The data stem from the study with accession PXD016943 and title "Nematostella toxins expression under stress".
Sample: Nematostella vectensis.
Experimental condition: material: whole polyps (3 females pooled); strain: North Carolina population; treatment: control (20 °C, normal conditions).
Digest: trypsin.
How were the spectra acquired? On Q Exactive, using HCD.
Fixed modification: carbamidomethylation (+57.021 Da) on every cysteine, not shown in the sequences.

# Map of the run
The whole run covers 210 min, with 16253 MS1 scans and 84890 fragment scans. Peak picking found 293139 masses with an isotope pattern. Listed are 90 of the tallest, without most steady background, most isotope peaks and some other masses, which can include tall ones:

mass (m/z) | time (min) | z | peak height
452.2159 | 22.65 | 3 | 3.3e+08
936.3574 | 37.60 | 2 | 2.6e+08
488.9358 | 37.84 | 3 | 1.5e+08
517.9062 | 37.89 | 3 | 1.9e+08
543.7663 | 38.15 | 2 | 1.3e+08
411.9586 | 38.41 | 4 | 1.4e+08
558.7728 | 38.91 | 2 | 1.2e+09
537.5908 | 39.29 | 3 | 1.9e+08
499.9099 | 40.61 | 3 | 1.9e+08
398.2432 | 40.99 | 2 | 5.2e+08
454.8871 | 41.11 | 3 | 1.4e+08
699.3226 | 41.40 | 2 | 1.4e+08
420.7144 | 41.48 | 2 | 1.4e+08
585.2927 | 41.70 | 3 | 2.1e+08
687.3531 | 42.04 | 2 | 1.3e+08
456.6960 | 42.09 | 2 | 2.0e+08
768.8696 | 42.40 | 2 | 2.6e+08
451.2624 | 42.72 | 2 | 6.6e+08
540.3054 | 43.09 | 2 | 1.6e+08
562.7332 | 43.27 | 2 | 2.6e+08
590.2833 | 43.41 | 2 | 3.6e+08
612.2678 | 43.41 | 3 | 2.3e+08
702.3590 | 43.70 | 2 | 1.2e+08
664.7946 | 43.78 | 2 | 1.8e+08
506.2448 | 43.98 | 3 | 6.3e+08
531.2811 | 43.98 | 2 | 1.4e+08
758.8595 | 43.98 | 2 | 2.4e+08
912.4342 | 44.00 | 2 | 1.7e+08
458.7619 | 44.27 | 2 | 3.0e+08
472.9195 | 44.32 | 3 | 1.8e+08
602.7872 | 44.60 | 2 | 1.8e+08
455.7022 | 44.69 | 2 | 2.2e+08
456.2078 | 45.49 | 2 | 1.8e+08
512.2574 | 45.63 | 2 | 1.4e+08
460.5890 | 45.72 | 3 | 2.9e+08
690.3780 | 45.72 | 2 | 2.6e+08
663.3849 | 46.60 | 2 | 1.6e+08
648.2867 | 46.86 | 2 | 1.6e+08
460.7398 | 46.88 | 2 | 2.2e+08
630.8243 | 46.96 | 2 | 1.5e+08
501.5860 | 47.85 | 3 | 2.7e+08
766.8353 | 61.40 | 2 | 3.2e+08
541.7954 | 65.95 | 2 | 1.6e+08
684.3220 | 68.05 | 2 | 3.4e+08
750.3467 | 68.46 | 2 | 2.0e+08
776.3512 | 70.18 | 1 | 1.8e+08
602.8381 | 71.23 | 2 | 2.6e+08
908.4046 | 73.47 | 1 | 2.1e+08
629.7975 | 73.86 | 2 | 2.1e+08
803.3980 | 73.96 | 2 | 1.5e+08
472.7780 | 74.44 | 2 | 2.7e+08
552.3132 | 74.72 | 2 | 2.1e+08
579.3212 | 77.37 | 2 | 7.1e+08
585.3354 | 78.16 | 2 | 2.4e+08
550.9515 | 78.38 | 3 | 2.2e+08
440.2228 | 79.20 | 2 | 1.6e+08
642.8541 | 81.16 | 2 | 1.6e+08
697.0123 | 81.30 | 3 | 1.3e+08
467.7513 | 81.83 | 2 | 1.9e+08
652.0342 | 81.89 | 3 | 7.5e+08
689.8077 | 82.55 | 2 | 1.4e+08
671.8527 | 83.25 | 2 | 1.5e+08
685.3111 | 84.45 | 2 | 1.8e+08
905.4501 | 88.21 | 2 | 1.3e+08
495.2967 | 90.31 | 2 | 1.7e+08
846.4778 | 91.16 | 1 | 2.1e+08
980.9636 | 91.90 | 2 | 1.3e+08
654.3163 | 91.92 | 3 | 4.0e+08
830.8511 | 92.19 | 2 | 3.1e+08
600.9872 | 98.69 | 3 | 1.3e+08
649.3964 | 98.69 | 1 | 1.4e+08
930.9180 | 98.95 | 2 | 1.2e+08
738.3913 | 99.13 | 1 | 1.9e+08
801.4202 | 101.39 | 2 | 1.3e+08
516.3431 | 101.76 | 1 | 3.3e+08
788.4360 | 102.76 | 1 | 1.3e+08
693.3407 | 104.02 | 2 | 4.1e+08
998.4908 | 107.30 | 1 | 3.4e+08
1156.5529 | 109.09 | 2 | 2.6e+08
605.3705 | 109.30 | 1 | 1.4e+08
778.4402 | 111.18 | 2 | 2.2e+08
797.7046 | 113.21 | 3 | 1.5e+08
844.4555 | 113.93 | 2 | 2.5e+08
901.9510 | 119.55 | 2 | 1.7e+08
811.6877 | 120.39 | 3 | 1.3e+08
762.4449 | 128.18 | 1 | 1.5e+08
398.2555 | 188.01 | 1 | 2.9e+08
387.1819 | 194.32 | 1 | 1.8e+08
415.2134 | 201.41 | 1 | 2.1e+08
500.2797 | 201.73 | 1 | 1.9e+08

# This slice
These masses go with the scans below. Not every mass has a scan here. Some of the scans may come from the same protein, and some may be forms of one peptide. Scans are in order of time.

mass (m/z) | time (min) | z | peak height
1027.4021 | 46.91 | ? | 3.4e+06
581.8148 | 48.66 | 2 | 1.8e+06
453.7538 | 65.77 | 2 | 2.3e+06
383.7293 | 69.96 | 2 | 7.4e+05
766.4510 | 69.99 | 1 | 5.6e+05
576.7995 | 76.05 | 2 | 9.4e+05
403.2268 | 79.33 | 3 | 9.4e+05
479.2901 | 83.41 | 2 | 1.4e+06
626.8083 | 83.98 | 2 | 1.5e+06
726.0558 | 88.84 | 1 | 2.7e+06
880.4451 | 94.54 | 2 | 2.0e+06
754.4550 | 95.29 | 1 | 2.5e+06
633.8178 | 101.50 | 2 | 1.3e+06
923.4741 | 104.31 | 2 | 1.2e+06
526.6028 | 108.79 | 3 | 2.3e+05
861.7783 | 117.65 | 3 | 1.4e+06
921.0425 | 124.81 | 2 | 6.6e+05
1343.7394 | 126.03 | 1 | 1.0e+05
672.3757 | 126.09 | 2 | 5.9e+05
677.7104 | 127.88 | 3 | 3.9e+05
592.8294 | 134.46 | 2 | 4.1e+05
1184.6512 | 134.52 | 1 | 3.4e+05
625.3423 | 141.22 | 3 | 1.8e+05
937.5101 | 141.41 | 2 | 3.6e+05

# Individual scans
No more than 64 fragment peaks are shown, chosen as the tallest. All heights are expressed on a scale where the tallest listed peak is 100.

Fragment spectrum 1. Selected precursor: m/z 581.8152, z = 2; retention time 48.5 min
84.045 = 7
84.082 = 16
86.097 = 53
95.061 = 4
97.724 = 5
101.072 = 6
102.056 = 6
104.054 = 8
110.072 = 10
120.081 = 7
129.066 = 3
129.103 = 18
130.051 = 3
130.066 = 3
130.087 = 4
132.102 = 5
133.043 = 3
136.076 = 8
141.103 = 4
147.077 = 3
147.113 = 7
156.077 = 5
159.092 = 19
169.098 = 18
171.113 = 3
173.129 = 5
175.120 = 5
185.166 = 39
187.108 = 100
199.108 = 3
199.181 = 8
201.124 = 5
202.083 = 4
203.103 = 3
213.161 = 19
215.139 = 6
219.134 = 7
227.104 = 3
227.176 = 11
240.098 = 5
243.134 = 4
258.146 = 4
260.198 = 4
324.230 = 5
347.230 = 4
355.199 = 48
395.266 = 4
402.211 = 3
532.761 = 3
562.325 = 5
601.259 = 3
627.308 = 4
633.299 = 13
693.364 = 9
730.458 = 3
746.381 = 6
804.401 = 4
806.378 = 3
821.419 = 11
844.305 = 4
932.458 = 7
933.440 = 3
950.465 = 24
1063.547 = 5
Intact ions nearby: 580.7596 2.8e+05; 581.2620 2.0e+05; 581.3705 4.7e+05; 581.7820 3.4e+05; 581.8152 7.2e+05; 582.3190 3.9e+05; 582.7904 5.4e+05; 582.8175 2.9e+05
Peptide matches:
  VLEQMNTSLK, confident, 99%
From: NADP-dependent oxidoreductase domain-containing protein (NEMVEDRAFT_v1g166341, A7S4K0)
Ions assigned: immonium E-H2O = 84.045 | immonium K-NH3 = 84.082 | immonium L/I = 86.097 | immonium Q = 101.072 | immonium E = 102.056 | immonium M = 104.054 | y1-H2O = 129.103 | y1-NH3 = 130.087 | y1 = 147.113 | a2 = 185.166 | b2 = 213.161 | y2 = 260.198 | y3 = 347.230 | y7-H2O²⁺ = 402.211 | y5 = 562.325 | y6 = 693.364 | y7-NH3 = 804.401 | y7 = 821.419 | y8-H2O = 932.458 | y8-NH3 = 933.440 | y8 = 950.465 | y9 = 1063.547

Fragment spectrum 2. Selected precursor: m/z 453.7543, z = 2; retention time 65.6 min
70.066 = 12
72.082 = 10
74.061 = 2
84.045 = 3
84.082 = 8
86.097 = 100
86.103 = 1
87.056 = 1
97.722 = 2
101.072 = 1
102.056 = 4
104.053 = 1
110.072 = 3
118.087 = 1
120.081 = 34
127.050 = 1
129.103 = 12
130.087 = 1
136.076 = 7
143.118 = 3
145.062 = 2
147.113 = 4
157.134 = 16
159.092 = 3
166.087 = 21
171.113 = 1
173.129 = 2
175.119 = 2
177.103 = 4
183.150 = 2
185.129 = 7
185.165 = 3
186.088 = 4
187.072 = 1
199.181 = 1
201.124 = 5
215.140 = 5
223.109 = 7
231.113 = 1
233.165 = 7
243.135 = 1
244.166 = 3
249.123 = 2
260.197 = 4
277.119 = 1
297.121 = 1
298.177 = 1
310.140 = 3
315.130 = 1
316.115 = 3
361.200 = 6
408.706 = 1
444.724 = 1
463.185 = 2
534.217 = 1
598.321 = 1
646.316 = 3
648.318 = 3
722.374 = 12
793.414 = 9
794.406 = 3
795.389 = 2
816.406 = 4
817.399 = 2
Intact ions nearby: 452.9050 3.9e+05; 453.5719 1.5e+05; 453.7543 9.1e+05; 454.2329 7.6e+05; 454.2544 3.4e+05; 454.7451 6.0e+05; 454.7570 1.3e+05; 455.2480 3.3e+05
Peptide matches:
  LAGEEFIK, fairly confident, 90%
From: Glycerol-3-phosphate dehydrogenase [NAD(+)] (NEMVEDRAFT_v1g211642, A7SFV6)
Ions assigned: immonium E-H2O = 84.045 | immonium K-NH3 = 84.082 | immonium L/I = 86.097 | immonium E = 102.056 | immonium F = 120.081 | y1-H2O = 129.103 | y1-NH3 = 130.087 | y1 = 147.113 | a2 = 157.134 | b2 = 185.129 | int. GE = 187.072 | int. EF-CO = 249.123 | y2 = 260.197 | int. EF = 277.119 | int. GEE = 316.115 | int. GEEF = 463.185 | y5-NH3 = 648.318 | y6 = 722.374 | y7 = 793.414

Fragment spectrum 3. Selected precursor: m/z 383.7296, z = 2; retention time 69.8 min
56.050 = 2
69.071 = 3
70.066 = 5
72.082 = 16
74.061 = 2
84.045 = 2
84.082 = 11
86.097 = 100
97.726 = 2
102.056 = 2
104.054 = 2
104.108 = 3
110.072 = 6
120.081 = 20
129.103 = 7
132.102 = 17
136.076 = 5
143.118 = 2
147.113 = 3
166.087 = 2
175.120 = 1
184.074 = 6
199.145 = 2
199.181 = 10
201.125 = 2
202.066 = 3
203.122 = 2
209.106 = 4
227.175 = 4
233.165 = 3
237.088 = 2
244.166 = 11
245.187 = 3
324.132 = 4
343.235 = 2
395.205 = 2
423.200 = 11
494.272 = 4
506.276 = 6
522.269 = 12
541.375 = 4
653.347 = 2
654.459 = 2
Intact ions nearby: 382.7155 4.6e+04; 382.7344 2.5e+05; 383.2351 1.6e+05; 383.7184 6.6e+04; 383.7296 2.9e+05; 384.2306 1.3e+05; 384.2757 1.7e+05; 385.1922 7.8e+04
Peptide matches:
  HADVVIL, fairly confident, 95%
From: NADP-dependent oxidoreductase domain-containing protein (NEMVEDRAFT_v1g166341, A7S4K0)
Ions assigned: immonium V = 72.082 | immonium L/I = 86.097 | immonium H = 110.072 | y1 = 132.102 | int. VV = 199.145 | b2 = 209.106 | y2-H2O = 227.175 | y2 = 245.187 | b3 = 324.132 | a4 = 395.205 | b4 = 423.200 | a5 = 494.272 | b5 = 522.269

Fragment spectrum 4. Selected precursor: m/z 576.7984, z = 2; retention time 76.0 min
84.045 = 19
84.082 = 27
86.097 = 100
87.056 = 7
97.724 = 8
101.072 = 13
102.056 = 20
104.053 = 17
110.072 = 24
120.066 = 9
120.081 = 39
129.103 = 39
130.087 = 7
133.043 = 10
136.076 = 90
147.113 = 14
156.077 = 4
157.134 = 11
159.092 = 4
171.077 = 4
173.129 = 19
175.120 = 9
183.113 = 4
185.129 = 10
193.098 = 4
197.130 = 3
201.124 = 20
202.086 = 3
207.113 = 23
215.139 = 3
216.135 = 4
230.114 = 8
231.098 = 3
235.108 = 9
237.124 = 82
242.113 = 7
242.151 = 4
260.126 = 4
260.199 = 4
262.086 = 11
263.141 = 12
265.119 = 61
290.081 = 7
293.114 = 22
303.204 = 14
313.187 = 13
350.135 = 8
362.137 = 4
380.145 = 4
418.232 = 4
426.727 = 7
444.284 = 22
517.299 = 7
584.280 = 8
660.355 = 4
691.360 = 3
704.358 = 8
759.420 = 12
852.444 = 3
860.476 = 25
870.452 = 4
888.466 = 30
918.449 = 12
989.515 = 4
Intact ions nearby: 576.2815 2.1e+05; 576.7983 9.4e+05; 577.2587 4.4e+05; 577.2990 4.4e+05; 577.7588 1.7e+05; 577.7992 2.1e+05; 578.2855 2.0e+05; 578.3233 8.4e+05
Peptide matches:
  TYEELVDGVK, confident, 99%
From: Glycerol-3-phosphate dehydrogenase [NAD(+)] (NEMVEDRAFT_v1g211642, A7SFV6)
Ions assigned: immonium E-H2O = 84.045 | immonium K-NH3 = 84.082 | immonium L/I = 86.097 | immonium E = 102.056 | y1-H2O = 129.103 | y1-NH3 = 130.087 | immonium Y = 136.076 | y1 = 147.113 | a2 = 237.124 | b2 = 265.119 | int. YE = 293.114 | y3 = 303.204 | y4 = 418.232 | y5 = 517.299 | y7 = 759.420 | y8-H2O = 870.452 | y8 = 888.466

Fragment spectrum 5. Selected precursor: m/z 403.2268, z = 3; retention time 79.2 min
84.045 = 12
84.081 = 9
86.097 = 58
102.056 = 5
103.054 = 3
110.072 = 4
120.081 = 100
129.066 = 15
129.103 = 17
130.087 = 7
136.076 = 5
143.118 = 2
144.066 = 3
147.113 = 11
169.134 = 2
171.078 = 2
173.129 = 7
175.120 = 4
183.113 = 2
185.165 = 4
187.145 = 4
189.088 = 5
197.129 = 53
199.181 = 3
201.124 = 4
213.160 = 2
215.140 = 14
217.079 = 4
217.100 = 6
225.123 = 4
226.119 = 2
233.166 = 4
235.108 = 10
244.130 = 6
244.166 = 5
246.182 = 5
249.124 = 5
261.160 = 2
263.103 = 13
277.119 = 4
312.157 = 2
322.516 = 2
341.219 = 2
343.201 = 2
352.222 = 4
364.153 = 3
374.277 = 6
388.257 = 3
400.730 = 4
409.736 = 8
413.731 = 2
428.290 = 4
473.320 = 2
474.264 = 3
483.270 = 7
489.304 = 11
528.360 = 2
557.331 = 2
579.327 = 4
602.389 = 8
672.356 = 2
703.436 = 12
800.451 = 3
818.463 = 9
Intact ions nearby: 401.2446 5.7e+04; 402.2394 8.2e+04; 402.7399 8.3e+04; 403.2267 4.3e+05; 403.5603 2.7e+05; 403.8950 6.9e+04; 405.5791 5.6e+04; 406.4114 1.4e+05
Peptide matches:
  EIFDTLDKVK, confident, 99%
From: NADP-dependent oxidoreductase domain-containing protein (NEMVEDRAFT_v1g166341, A7S4K0)
Ions assigned: immonium E-H2O = 84.045 | immonium K-NH3 = 84.081 | immonium L/I = 86.097 | a1 = 102.056 | immonium F = 120.081 | y1-H2O = 129.103 | y1-NH3 = 130.087 | y1 = 147.113 | a2 = 215.140 | b2-H2O = 225.123 | int. IF-CO = 233.166 | int. FD-CO = 235.108 | int. DK = 244.130 | y2 = 246.182 | int. IF = 261.160 | int. FD = 263.103 | y8³⁺ = 322.516 | int. DKV = 343.201 | y6²⁺ = 352.222 | int. FDT = 364.153 | y3 = 374.277 | y7-H2O²⁺ = 400.730 | y7²⁺ = 409.736 | y8-H2O²⁺ = 474.264 | y8²⁺ = 483.270 | y4 = 489.304 | y5 = 602.389 | y6 = 703.436 | y7-H2O = 800.451 | y7 = 818.463

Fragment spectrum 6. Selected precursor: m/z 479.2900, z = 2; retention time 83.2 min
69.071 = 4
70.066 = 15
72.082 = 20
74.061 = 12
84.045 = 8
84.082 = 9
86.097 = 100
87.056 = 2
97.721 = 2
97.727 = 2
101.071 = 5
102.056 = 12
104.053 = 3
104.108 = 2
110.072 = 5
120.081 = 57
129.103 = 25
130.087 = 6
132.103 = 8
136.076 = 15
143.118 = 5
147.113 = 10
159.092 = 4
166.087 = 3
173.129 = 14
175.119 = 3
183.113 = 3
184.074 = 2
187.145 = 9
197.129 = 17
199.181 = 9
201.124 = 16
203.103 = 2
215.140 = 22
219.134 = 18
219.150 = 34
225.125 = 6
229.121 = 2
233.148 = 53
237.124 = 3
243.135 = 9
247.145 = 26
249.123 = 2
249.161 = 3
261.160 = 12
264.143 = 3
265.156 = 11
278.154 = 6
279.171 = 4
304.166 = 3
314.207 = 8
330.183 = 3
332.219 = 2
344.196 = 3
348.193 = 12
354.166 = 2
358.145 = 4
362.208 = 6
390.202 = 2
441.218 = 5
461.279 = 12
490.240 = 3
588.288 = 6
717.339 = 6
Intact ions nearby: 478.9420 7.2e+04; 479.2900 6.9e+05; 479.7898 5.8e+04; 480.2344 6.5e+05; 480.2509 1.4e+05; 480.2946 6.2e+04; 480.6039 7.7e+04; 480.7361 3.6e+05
Peptide matches: unknown

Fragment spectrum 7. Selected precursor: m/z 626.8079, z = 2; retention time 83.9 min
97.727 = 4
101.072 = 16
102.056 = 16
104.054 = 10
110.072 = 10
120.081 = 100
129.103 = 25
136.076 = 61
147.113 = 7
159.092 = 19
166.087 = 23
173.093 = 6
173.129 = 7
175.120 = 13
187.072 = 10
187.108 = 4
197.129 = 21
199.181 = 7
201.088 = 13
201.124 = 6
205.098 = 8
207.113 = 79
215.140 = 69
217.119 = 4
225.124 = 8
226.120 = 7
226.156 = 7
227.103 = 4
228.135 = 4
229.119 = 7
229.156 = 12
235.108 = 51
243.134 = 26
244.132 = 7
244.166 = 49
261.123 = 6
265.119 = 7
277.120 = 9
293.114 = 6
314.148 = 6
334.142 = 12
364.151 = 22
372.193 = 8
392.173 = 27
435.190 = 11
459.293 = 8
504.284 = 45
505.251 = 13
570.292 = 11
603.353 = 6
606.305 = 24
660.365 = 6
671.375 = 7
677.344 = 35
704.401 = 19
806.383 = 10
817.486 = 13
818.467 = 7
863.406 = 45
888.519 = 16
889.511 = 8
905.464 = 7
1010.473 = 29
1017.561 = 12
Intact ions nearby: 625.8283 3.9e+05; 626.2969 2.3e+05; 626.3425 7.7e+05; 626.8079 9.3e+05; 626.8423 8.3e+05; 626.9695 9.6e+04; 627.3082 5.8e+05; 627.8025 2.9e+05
Peptide matches:
  ELFGEATIGCR, confident, 99%
From: Glycerol-3-phosphate dehydrogenase [NAD(+)] (NEMVEDRAFT_v1g211642, A7SFV6)
Ions assigned: a1 = 102.056 | immonium F = 120.081 | y1 = 175.120 | a2 = 215.140 | b2-H2O = 225.124 | b2 = 243.134 | int. FGE = 334.142 | b3-H2O = 372.193 | y3 = 392.173 | y4 = 505.251 | y5 = 606.305 | y6 = 677.344 | y7 = 806.383 | y8 = 863.406 | y9 = 1010.473
Apparently also in the isolation window: AYEAITVPYPK/2 at m/z 626.34, with y1 = 147.113 | b2 = 235.108 | y2 = 244.166 | b3 = 364.151 | b4 = 435.190 | y4 = 504.284 | y5 = 603.353 | y6 = 704.401 | y7 = 817.486 | y8 = 888.519 | y9 = 1017.561

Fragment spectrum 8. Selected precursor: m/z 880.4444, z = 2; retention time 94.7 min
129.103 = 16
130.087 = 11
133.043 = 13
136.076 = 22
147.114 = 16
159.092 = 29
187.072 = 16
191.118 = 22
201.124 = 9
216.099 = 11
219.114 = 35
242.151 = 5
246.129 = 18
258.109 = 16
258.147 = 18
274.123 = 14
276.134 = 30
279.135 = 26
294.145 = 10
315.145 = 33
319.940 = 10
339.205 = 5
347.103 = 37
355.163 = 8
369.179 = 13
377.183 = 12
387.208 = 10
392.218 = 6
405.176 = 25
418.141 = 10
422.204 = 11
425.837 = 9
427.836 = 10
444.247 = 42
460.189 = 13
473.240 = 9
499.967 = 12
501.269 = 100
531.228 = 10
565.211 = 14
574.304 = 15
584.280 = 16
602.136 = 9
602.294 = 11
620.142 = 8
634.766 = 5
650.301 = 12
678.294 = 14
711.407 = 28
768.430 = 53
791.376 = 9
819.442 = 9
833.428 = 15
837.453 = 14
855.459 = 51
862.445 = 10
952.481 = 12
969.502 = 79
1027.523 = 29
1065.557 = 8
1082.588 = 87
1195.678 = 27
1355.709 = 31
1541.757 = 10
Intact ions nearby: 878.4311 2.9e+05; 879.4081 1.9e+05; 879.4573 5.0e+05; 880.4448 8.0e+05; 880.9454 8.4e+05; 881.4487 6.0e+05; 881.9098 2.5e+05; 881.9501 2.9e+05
Peptide matches: not identified

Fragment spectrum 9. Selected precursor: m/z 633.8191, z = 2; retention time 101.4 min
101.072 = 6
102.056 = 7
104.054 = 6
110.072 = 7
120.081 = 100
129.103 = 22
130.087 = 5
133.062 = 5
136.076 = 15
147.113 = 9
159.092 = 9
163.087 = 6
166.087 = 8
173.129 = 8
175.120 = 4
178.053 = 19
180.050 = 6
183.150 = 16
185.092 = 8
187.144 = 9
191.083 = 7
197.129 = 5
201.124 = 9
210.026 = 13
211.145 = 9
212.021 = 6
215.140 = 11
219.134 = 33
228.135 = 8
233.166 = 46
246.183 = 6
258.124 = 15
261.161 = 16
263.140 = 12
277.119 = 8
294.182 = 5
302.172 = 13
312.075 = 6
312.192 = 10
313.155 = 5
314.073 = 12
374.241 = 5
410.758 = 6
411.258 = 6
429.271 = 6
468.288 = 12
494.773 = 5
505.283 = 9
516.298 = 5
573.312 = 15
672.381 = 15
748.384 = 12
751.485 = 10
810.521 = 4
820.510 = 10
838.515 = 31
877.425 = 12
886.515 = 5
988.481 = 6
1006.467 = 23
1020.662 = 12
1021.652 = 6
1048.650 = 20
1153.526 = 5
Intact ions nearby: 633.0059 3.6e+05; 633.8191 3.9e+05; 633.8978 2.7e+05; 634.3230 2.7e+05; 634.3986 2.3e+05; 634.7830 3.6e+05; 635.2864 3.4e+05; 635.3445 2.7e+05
Peptide matches:
  LFEEGWMQVK, confident, 99%
From: NADP-dependent oxidoreductase domain-containing protein (NEMVEDRAFT_v1g166341, A7S4K0)
Ions assigned: immonium Q = 101.072 | immonium E = 102.056 | immonium M = 104.054 | immonium F = 120.081 | y1-H2O = 129.103 | y1-NH3 = 130.087 | y1 = 147.113 | immonium W = 159.092 | a2 = 233.166 | y2 = 246.183 | b2 = 261.161 | y3 = 374.241 | y4 = 505.283 | y6 = 748.384 | y7 = 877.425 | y8 = 1006.467

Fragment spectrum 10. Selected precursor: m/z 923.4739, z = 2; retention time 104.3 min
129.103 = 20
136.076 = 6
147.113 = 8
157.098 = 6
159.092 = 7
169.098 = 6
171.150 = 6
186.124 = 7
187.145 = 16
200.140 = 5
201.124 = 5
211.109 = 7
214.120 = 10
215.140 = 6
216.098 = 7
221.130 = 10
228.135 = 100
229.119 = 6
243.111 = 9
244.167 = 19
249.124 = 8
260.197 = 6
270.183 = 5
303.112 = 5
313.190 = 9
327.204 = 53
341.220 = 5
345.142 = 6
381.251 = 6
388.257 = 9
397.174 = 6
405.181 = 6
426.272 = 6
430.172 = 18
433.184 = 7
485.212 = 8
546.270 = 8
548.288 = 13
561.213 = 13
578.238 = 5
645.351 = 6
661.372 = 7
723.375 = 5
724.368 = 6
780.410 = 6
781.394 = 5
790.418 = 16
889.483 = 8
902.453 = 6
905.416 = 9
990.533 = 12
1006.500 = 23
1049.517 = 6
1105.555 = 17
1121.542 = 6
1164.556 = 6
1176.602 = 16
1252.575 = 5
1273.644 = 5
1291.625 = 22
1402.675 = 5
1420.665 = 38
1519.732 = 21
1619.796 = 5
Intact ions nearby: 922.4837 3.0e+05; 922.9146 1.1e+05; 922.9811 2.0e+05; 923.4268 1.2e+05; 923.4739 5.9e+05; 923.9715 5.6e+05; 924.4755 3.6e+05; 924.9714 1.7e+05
Peptide matches:
  INVVEDADTVELCGALK, confident, 99%
From: Glycerol-3-phosphate dehydrogenase [NAD(+)] (NEMVEDRAFT_v1g211642, A7SFV6)
Ions assigned: y1-H2O = 129.103 | y1 = 147.113 | int. NV-CO = 186.124 | a2 = 200.140 | int. TV = 201.124 | b2-NH3 = 211.109 | int. NV = 214.120 | b2 = 228.135 | int. VE = 229.119 | y2 = 260.197 | int. NVV = 313.190 | b3 = 327.204 | y4 = 388.257 | b4 = 426.272 | y5 = 548.288 | y6 = 661.372 | b7-H2O = 723.375 | y7 = 790.418 | y8 = 889.483 | y9 = 990.533 | y10 = 1105.555 | y11 = 1176.602 | y12 = 1291.625 | y13 = 1420.665 | y14 = 1519.732

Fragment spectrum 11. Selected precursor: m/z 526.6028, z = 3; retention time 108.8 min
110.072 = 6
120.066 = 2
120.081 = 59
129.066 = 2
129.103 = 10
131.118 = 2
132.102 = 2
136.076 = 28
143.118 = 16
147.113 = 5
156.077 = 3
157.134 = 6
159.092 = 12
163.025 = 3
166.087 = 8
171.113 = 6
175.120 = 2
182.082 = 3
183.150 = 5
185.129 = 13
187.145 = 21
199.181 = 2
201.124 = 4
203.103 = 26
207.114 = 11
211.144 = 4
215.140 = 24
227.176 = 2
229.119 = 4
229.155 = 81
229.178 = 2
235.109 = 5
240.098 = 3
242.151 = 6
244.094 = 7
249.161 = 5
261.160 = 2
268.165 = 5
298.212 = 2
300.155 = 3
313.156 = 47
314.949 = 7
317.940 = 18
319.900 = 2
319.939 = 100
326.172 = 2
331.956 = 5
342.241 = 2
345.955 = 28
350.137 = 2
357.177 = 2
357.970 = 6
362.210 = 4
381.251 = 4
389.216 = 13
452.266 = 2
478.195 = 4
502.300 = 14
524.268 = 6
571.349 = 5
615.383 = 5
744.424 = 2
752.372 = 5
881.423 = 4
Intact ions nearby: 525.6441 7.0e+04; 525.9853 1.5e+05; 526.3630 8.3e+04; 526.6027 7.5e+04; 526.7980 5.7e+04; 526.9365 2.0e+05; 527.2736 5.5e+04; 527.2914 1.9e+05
Peptide matches:
  SFDQVEQEILGGQK, confident, 99%
From: Glycerol-3-phosphate dehydrogenase [NAD(+)] (NEMVEDRAFT_v1g211642, A7SFV6)
Ions assigned: immonium F = 120.081 | y1-H2O = 129.103 | y1 = 147.113 | a2 = 207.114 | b2 = 235.109 | b3 = 350.137 | y4 = 389.216 | b4 = 478.195 | y5 = 502.300 | y6 = 615.383 | y7 = 744.424

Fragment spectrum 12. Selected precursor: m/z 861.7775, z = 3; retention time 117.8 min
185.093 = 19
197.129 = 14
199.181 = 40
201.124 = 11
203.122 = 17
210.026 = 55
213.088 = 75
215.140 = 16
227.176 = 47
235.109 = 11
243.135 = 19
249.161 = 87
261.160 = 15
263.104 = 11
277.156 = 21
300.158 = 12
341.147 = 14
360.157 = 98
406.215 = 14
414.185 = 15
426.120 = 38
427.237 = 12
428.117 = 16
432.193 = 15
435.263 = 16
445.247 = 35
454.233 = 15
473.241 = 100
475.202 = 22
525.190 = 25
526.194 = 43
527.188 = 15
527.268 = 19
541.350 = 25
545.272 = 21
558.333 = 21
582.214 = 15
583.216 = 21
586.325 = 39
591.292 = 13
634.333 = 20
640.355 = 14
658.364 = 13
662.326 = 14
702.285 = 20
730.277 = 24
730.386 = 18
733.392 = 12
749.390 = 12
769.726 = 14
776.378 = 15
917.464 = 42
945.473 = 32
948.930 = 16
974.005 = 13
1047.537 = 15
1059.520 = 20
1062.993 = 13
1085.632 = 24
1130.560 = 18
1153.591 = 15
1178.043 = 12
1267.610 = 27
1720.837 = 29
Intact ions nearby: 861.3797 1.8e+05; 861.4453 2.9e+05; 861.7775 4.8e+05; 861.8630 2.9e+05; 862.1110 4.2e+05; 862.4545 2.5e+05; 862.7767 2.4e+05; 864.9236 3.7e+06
Peptide matches:
  YLPDFLIPENIHANPDVVECVK at M+1, confident, 99%
From: Glycerol-3-phosphate dehydrogenase [NAD(+)] (NEMVEDRAFT_v1g211642, A7SFV6)
Ions assigned: a2 = 249.161 | b2 = 277.156 | int. PEN = 341.147 | int. PDF = 360.157 | y3 = 406.215 | int. IPEN = 454.233 | y8²⁺ = 473.241 | int. PDFLI = 586.325 | int. PENIH = 591.292 | y5 = 634.333 | int. PENIHA = 662.326 | y6 = 733.392 | b6 = 749.390 | y16²⁺ = 917.464 | y8 = 945.473 | y17²⁺ = 974.005 | y18²⁺ = 1047.537 | y9 = 1059.520 | y10 = 1130.560 | y20²⁺ = 1153.591 | y11 = 1267.610 | y15 = 1720.837

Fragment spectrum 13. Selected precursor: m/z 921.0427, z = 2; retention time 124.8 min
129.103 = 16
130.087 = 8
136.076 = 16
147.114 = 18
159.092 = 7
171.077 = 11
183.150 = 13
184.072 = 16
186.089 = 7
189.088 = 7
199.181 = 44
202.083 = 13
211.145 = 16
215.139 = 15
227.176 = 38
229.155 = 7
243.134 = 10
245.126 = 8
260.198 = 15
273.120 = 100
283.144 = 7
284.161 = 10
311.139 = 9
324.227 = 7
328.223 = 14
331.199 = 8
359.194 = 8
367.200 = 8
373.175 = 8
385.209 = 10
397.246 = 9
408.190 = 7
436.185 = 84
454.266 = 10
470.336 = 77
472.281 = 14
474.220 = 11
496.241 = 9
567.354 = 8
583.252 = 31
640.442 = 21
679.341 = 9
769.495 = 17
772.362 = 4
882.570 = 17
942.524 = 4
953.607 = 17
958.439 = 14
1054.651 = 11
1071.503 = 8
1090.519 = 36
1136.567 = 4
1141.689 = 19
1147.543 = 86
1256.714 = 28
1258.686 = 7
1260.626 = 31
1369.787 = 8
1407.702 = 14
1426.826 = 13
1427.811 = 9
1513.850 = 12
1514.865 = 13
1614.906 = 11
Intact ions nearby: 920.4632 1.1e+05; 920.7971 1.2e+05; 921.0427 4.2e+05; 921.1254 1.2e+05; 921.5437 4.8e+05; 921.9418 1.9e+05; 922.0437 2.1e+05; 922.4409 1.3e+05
Peptide matches:
  ILTSGLDSTALEGLPIIK, confident, 99%
From: Copper homeostasis protein cutC homolog (NEMVEDRAFT_v1g118443, A7SHG1)
Ions assigned: y1-H2O = 129.103 | y1-NH3 = 130.087 | y1 = 147.114 | a2 = 199.181 | b2 = 227.176 | y2 = 260.198 | int. LPI = 324.227 | b3 = 328.223 | int. LTSG = 359.194 | int. SGLD = 373.175 | b4-H2O = 397.246 | b5-H2O = 454.266 | y4 = 470.336 | b5 = 472.281 | b6-H2O = 567.354 | y6 = 640.442 | y8 = 882.570 | y9 = 953.607 | y10 = 1054.651 | y11 = 1141.689 | y12 = 1256.714 | y13 = 1369.787 | y14 = 1426.826 | y15 = 1513.850 | y15 iso1 = 1514.865 | y16 = 1614.906

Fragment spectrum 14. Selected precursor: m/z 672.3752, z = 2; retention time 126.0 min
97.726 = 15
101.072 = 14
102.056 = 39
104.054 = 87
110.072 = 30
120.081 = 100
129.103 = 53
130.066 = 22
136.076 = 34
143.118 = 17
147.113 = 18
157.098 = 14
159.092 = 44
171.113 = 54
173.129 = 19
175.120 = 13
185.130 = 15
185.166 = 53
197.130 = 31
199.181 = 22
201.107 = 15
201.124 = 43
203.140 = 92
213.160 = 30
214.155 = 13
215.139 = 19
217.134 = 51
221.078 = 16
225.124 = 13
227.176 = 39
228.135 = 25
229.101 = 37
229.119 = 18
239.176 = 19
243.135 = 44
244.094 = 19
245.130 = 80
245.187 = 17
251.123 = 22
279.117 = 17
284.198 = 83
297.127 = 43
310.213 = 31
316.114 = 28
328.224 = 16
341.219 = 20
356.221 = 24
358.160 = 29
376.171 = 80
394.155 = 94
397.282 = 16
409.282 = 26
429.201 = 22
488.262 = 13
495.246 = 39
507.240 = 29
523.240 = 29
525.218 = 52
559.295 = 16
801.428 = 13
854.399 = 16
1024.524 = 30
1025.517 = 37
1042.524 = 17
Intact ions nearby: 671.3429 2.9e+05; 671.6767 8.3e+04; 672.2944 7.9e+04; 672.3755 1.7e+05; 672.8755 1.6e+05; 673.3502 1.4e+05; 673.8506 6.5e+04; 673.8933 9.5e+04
Peptide matches:
  VAIIGSGNWGSVIA, fairly confident, 85%
From: Glycerol-3-phosphate dehydrogenase [NAD(+)] (NEMVEDRAFT_v1g211642, A7SFV6)
Ions assigned: a2 = 143.118 | immonium W = 159.092 | b2 = 171.113 | y2-H2O = 185.130 | y2 = 203.140 | b3 = 284.198 | b4 = 397.282 | b11-H2O = 1024.524 | b11-NH3 = 1025.517

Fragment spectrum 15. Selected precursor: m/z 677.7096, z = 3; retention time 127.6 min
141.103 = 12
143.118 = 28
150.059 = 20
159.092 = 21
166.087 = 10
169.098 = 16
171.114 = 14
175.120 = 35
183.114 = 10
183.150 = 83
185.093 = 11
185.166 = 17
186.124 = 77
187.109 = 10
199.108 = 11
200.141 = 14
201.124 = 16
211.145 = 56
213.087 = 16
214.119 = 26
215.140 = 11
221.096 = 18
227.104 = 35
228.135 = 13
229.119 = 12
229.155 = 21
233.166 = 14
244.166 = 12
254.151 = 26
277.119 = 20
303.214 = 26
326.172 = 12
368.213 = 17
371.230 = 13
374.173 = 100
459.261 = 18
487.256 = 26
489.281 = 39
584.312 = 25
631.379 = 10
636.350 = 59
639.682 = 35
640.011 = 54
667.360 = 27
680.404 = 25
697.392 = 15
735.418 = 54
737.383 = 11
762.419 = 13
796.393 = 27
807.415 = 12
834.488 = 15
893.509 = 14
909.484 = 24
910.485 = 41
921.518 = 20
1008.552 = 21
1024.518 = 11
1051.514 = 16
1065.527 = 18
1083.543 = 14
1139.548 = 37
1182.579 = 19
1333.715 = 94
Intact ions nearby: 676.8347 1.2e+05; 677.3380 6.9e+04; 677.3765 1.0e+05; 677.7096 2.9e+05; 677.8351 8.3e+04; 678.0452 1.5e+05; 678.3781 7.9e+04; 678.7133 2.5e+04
Peptide matches:
  IPPEFIPDISSVVFGEKR at M+1, confident, 99%
From: COMM domain-containing protein 5 (NEMVEDRAFT_v1g226878, A7S655)
Ions assigned: y1 = 175.120 | a2 = 183.150 | b2 = 211.145 | y2 = 303.214 | int. IPD = 326.172 | y6²⁺ = 368.213 | int. PEF = 374.173 | int. PEFI = 487.256 | y4 = 489.281 | b5 = 584.312 | y5 = 636.350 | y17³⁺ = 639.682 | y17³⁺ iso1 = 640.011 | y12²⁺ = 667.360 | b6 = 697.392 | y6 = 735.418 | y7 = 834.488 | b8 = 909.484 | y16²⁺ = 910.485 | y8 = 921.518 | y9 = 1008.552 | y12 = 1333.715

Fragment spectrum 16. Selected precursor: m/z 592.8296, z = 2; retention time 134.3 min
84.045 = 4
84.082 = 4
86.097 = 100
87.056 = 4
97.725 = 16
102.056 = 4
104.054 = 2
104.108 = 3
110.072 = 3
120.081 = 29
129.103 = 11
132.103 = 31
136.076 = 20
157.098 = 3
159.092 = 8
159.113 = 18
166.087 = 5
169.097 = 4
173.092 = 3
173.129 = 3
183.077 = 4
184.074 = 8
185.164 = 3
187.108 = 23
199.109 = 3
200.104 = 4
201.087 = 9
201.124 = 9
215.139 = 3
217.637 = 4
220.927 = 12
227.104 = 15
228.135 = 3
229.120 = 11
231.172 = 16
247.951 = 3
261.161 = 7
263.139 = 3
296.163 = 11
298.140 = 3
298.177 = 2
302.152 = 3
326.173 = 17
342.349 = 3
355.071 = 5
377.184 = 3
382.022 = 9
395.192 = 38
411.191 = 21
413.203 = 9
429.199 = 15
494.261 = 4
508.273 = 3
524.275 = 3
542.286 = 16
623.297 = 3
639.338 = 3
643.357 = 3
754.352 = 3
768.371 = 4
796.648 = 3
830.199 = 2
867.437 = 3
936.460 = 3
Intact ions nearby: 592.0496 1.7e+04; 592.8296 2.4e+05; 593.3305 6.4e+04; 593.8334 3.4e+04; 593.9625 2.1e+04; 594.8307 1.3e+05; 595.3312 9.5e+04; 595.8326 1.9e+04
Peptide matches:
  EALDLPEVSVL, confident, 99%
From: Glycerol-3-phosphate dehydrogenase [NAD(+)] (NEMVEDRAFT_v1g211642, A7SFV6)
Ions assigned: immonium E-H2O = 84.045 | immonium L/I = 86.097 | a1 = 102.056 | y1 = 132.103 | int. VS-CO = 159.113 | int. VS-H2O = 169.097 | a2 = 173.092 | b2-H2O = 183.077 | int. VS = 187.108 | int. PE-CO = 199.109 | b2 = 201.087 | int. LD-CO = 201.124 | int. PE = 227.104 | int. LD = 229.120 | y2 = 231.172 | b3-H2O = 296.163 | int. DLP = 326.173 | b4-H2O = 411.191 | int. PEVS = 413.203 | b4 = 429.199 | b5-H2O = 524.275 | b5 = 542.286 | b6 = 639.338 | y6 = 643.357 | b7 = 768.371 | b8 = 867.437 | b9-H2O = 936.460

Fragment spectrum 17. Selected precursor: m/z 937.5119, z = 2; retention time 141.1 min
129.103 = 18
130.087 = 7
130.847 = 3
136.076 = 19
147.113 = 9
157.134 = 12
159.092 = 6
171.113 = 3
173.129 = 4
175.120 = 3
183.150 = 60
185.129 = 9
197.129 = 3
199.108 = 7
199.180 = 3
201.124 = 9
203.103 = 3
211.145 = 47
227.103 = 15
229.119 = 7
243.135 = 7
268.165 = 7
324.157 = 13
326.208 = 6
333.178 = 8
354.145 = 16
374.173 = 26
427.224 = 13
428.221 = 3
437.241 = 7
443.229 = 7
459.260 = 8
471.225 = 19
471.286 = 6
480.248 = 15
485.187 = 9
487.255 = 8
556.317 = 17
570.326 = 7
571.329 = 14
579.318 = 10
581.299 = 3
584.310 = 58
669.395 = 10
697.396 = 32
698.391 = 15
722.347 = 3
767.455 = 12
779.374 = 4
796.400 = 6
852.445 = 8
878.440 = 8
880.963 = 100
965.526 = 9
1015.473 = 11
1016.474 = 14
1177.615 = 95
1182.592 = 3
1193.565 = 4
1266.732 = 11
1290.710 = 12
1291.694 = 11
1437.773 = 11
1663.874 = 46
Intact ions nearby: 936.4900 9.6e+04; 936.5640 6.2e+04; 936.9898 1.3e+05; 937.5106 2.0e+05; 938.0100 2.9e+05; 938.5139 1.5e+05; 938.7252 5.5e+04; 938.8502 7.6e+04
Peptide matches:
  IPPEFIPDISSVVFGEK, confident, 99%
From: COMM domain-containing protein 5 (NEMVEDRAFT_v1g226878, A7S655)
Ions assigned: y1-H2O = 129.103 | y1-NH3 = 130.087 | y1 = 147.113 | int. IS-CO = 173.129 | a2 = 183.150 | int. PE-CO = 199.108 | int. IS = 201.124 | b2 = 211.145 | int. PE = 227.103 | int. DI = 229.119 | int. PPE = 324.157 | y3 = 333.178 | int. PEF = 374.173 | b4 = 437.241 | int. PPEF = 471.225 | y4 = 480.248 | int. PEFI = 487.255 | a5 = 556.317 | y5 = 579.318 | b5 = 584.310 | b6 = 697.396 | y8 = 852.445 | y16²⁺ = 880.963 | y9 = 965.526 | y11 = 1177.615 | y12 = 1290.710 | y13 = 1437.773 | y15 = 1663.874

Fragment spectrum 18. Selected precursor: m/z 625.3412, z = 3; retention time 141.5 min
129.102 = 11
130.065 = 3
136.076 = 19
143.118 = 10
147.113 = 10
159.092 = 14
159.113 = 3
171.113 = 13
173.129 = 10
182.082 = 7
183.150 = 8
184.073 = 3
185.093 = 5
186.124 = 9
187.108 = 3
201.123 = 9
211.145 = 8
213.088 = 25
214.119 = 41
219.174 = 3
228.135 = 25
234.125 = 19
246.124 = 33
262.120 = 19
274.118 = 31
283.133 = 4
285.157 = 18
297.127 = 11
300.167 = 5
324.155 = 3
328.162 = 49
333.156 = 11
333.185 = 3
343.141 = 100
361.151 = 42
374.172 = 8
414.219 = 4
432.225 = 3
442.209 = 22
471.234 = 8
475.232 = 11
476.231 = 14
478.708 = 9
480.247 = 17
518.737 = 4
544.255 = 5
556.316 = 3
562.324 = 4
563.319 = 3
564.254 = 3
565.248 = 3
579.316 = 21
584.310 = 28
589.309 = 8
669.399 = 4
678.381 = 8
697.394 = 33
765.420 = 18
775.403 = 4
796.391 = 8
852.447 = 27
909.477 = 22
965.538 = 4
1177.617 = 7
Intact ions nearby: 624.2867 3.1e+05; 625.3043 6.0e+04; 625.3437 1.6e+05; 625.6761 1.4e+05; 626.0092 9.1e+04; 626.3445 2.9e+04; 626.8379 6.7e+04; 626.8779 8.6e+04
The same neutral mass as scan 17, in a different charge state and at about the same time. Shared peaks include that scan's b5, b6, y1, y4, y5, y8, y9 and y11.
Peptide matches:
  IPPEFIPDISSVVFGEK, confident, 99%
From: COMM domain-containing protein 5 (NEMVEDRAFT_v1g226878, A7S655)
Ions assigned: y1-H2O = 129.102 | y1 = 147.113 | a2 = 183.150 | b2 = 211.145 | int. PPE = 324.155 | int. PEF = 374.172 | y4 = 480.247 | a5 = 556.316 | y5 = 579.316 | b5 = 584.310 | y11²⁺ = 589.309 | a6 = 669.399 | y6 = 678.381 | b6 = 697.394 | y7 = 765.420 | y14-NH3²⁺ = 775.403 | y8 = 852.447 | b8 = 909.477 | y9 = 965.538 | y11 = 1177.617

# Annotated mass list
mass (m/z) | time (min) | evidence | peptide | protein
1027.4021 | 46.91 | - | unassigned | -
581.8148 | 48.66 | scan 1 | VLEQMNTSLK | NADP-dependent oxidoreductase domain-containing protein (A7S4K0)
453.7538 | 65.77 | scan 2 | LAGEEFIK | Glycerol-3-phosphate dehydrogenase [NAD(+)] (A7SFV6)
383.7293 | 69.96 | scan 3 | HADVVIL | NADP-dependent oxidoreductase domain-containing protein (A7S4K0)
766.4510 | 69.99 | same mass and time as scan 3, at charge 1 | HADVVIL | NADP-dependent oxidoreductase domain-containing protein (A7S4K0)
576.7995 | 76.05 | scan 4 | TYEELVDGVK | Glycerol-3-phosphate dehydrogenase [NAD(+)] (A7SFV6)
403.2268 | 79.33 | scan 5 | EIFDTLDKVK | NADP-dependent oxidoreductase domain-containing protein (A7S4K0)
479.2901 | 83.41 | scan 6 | unassigned | -
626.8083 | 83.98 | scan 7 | ELFGEATIGCR | Glycerol-3-phosphate dehydrogenase [NAD(+)] (A7SFV6)
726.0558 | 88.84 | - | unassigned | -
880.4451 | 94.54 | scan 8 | unassigned | -
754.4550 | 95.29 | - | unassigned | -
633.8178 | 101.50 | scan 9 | LFEEGWMQVK | NADP-dependent oxidoreductase domain-containing protein (A7S4K0)
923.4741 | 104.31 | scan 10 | INVVEDADTVELCGALK | Glycerol-3-phosphate dehydrogenase [NAD(+)] (A7SFV6)
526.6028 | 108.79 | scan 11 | SFDQVEQEILGGQK | Glycerol-3-phosphate dehydrogenase [NAD(+)] (A7SFV6)
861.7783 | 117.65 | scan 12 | YLPDFLIPENIHANPDVVECVK at M+1 | Glycerol-3-phosphate dehydrogenase [NAD(+)] (A7SFV6)
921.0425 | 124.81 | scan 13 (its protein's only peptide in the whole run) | ILTSGLDSTALEGLPIIK | Copper homeostasis protein cutC homolog (A7SHG1) (rests on one peptide)
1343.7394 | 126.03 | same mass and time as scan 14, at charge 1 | VAIIGSGNWGSVIA | Glycerol-3-phosphate dehydrogenase [NAD(+)] (A7SFV6)
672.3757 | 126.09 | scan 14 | VAIIGSGNWGSVIA | Glycerol-3-phosphate dehydrogenase [NAD(+)] (A7SFV6)
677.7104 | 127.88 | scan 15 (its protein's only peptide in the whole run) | IPPEFIPDISSVVFGEKR at M+1 | COMM domain-containing protein 5 (A7S655) (rests on one peptide)
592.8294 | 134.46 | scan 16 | EALDLPEVSVL | Glycerol-3-phosphate dehydrogenase [NAD(+)] (A7SFV6)
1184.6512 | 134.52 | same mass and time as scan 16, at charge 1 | EALDLPEVSVL | Glycerol-3-phosphate dehydrogenase [NAD(+)] (A7SFV6)
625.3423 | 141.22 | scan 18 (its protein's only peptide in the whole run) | IPPEFIPDISSVVFGEK | COMM domain-containing protein 5 (A7S655) (rests on one peptide)
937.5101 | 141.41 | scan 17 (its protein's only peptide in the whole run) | IPPEFIPDISSVVFGEK | COMM domain-containing protein 5 (A7S655) (rests on one peptide)

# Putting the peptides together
- Scans 1, 3, 5 and 9: 4 peptides of NADP-dependent oxidoreductase domain-containing protein (NEMVEDRAFT_v1g166341, A7S4K0). These scans cover residues 83-92, 233-242, 274-280 and 307-316 of its 324 residues.
- Scans 2, 4, 7, 10, 11, 12, 14 and 16: 8 peptides of Glycerol-3-phosphate dehydrogenase [NAD(+)] (NEMVEDRAFT_v1g211642, A7SFV6). These scans cover residues 9-22, 44-53, 67-88, 142-152, 164-174, 193-209, 276-283 and 287-300 of its 322 residues.
- Scans 15, 17 and 18: 2 peptides of COMM domain-containing protein 5 (NEMVEDRAFT_v1g226878, A7S655). These scans cover residues 115-132 of its 221 residues.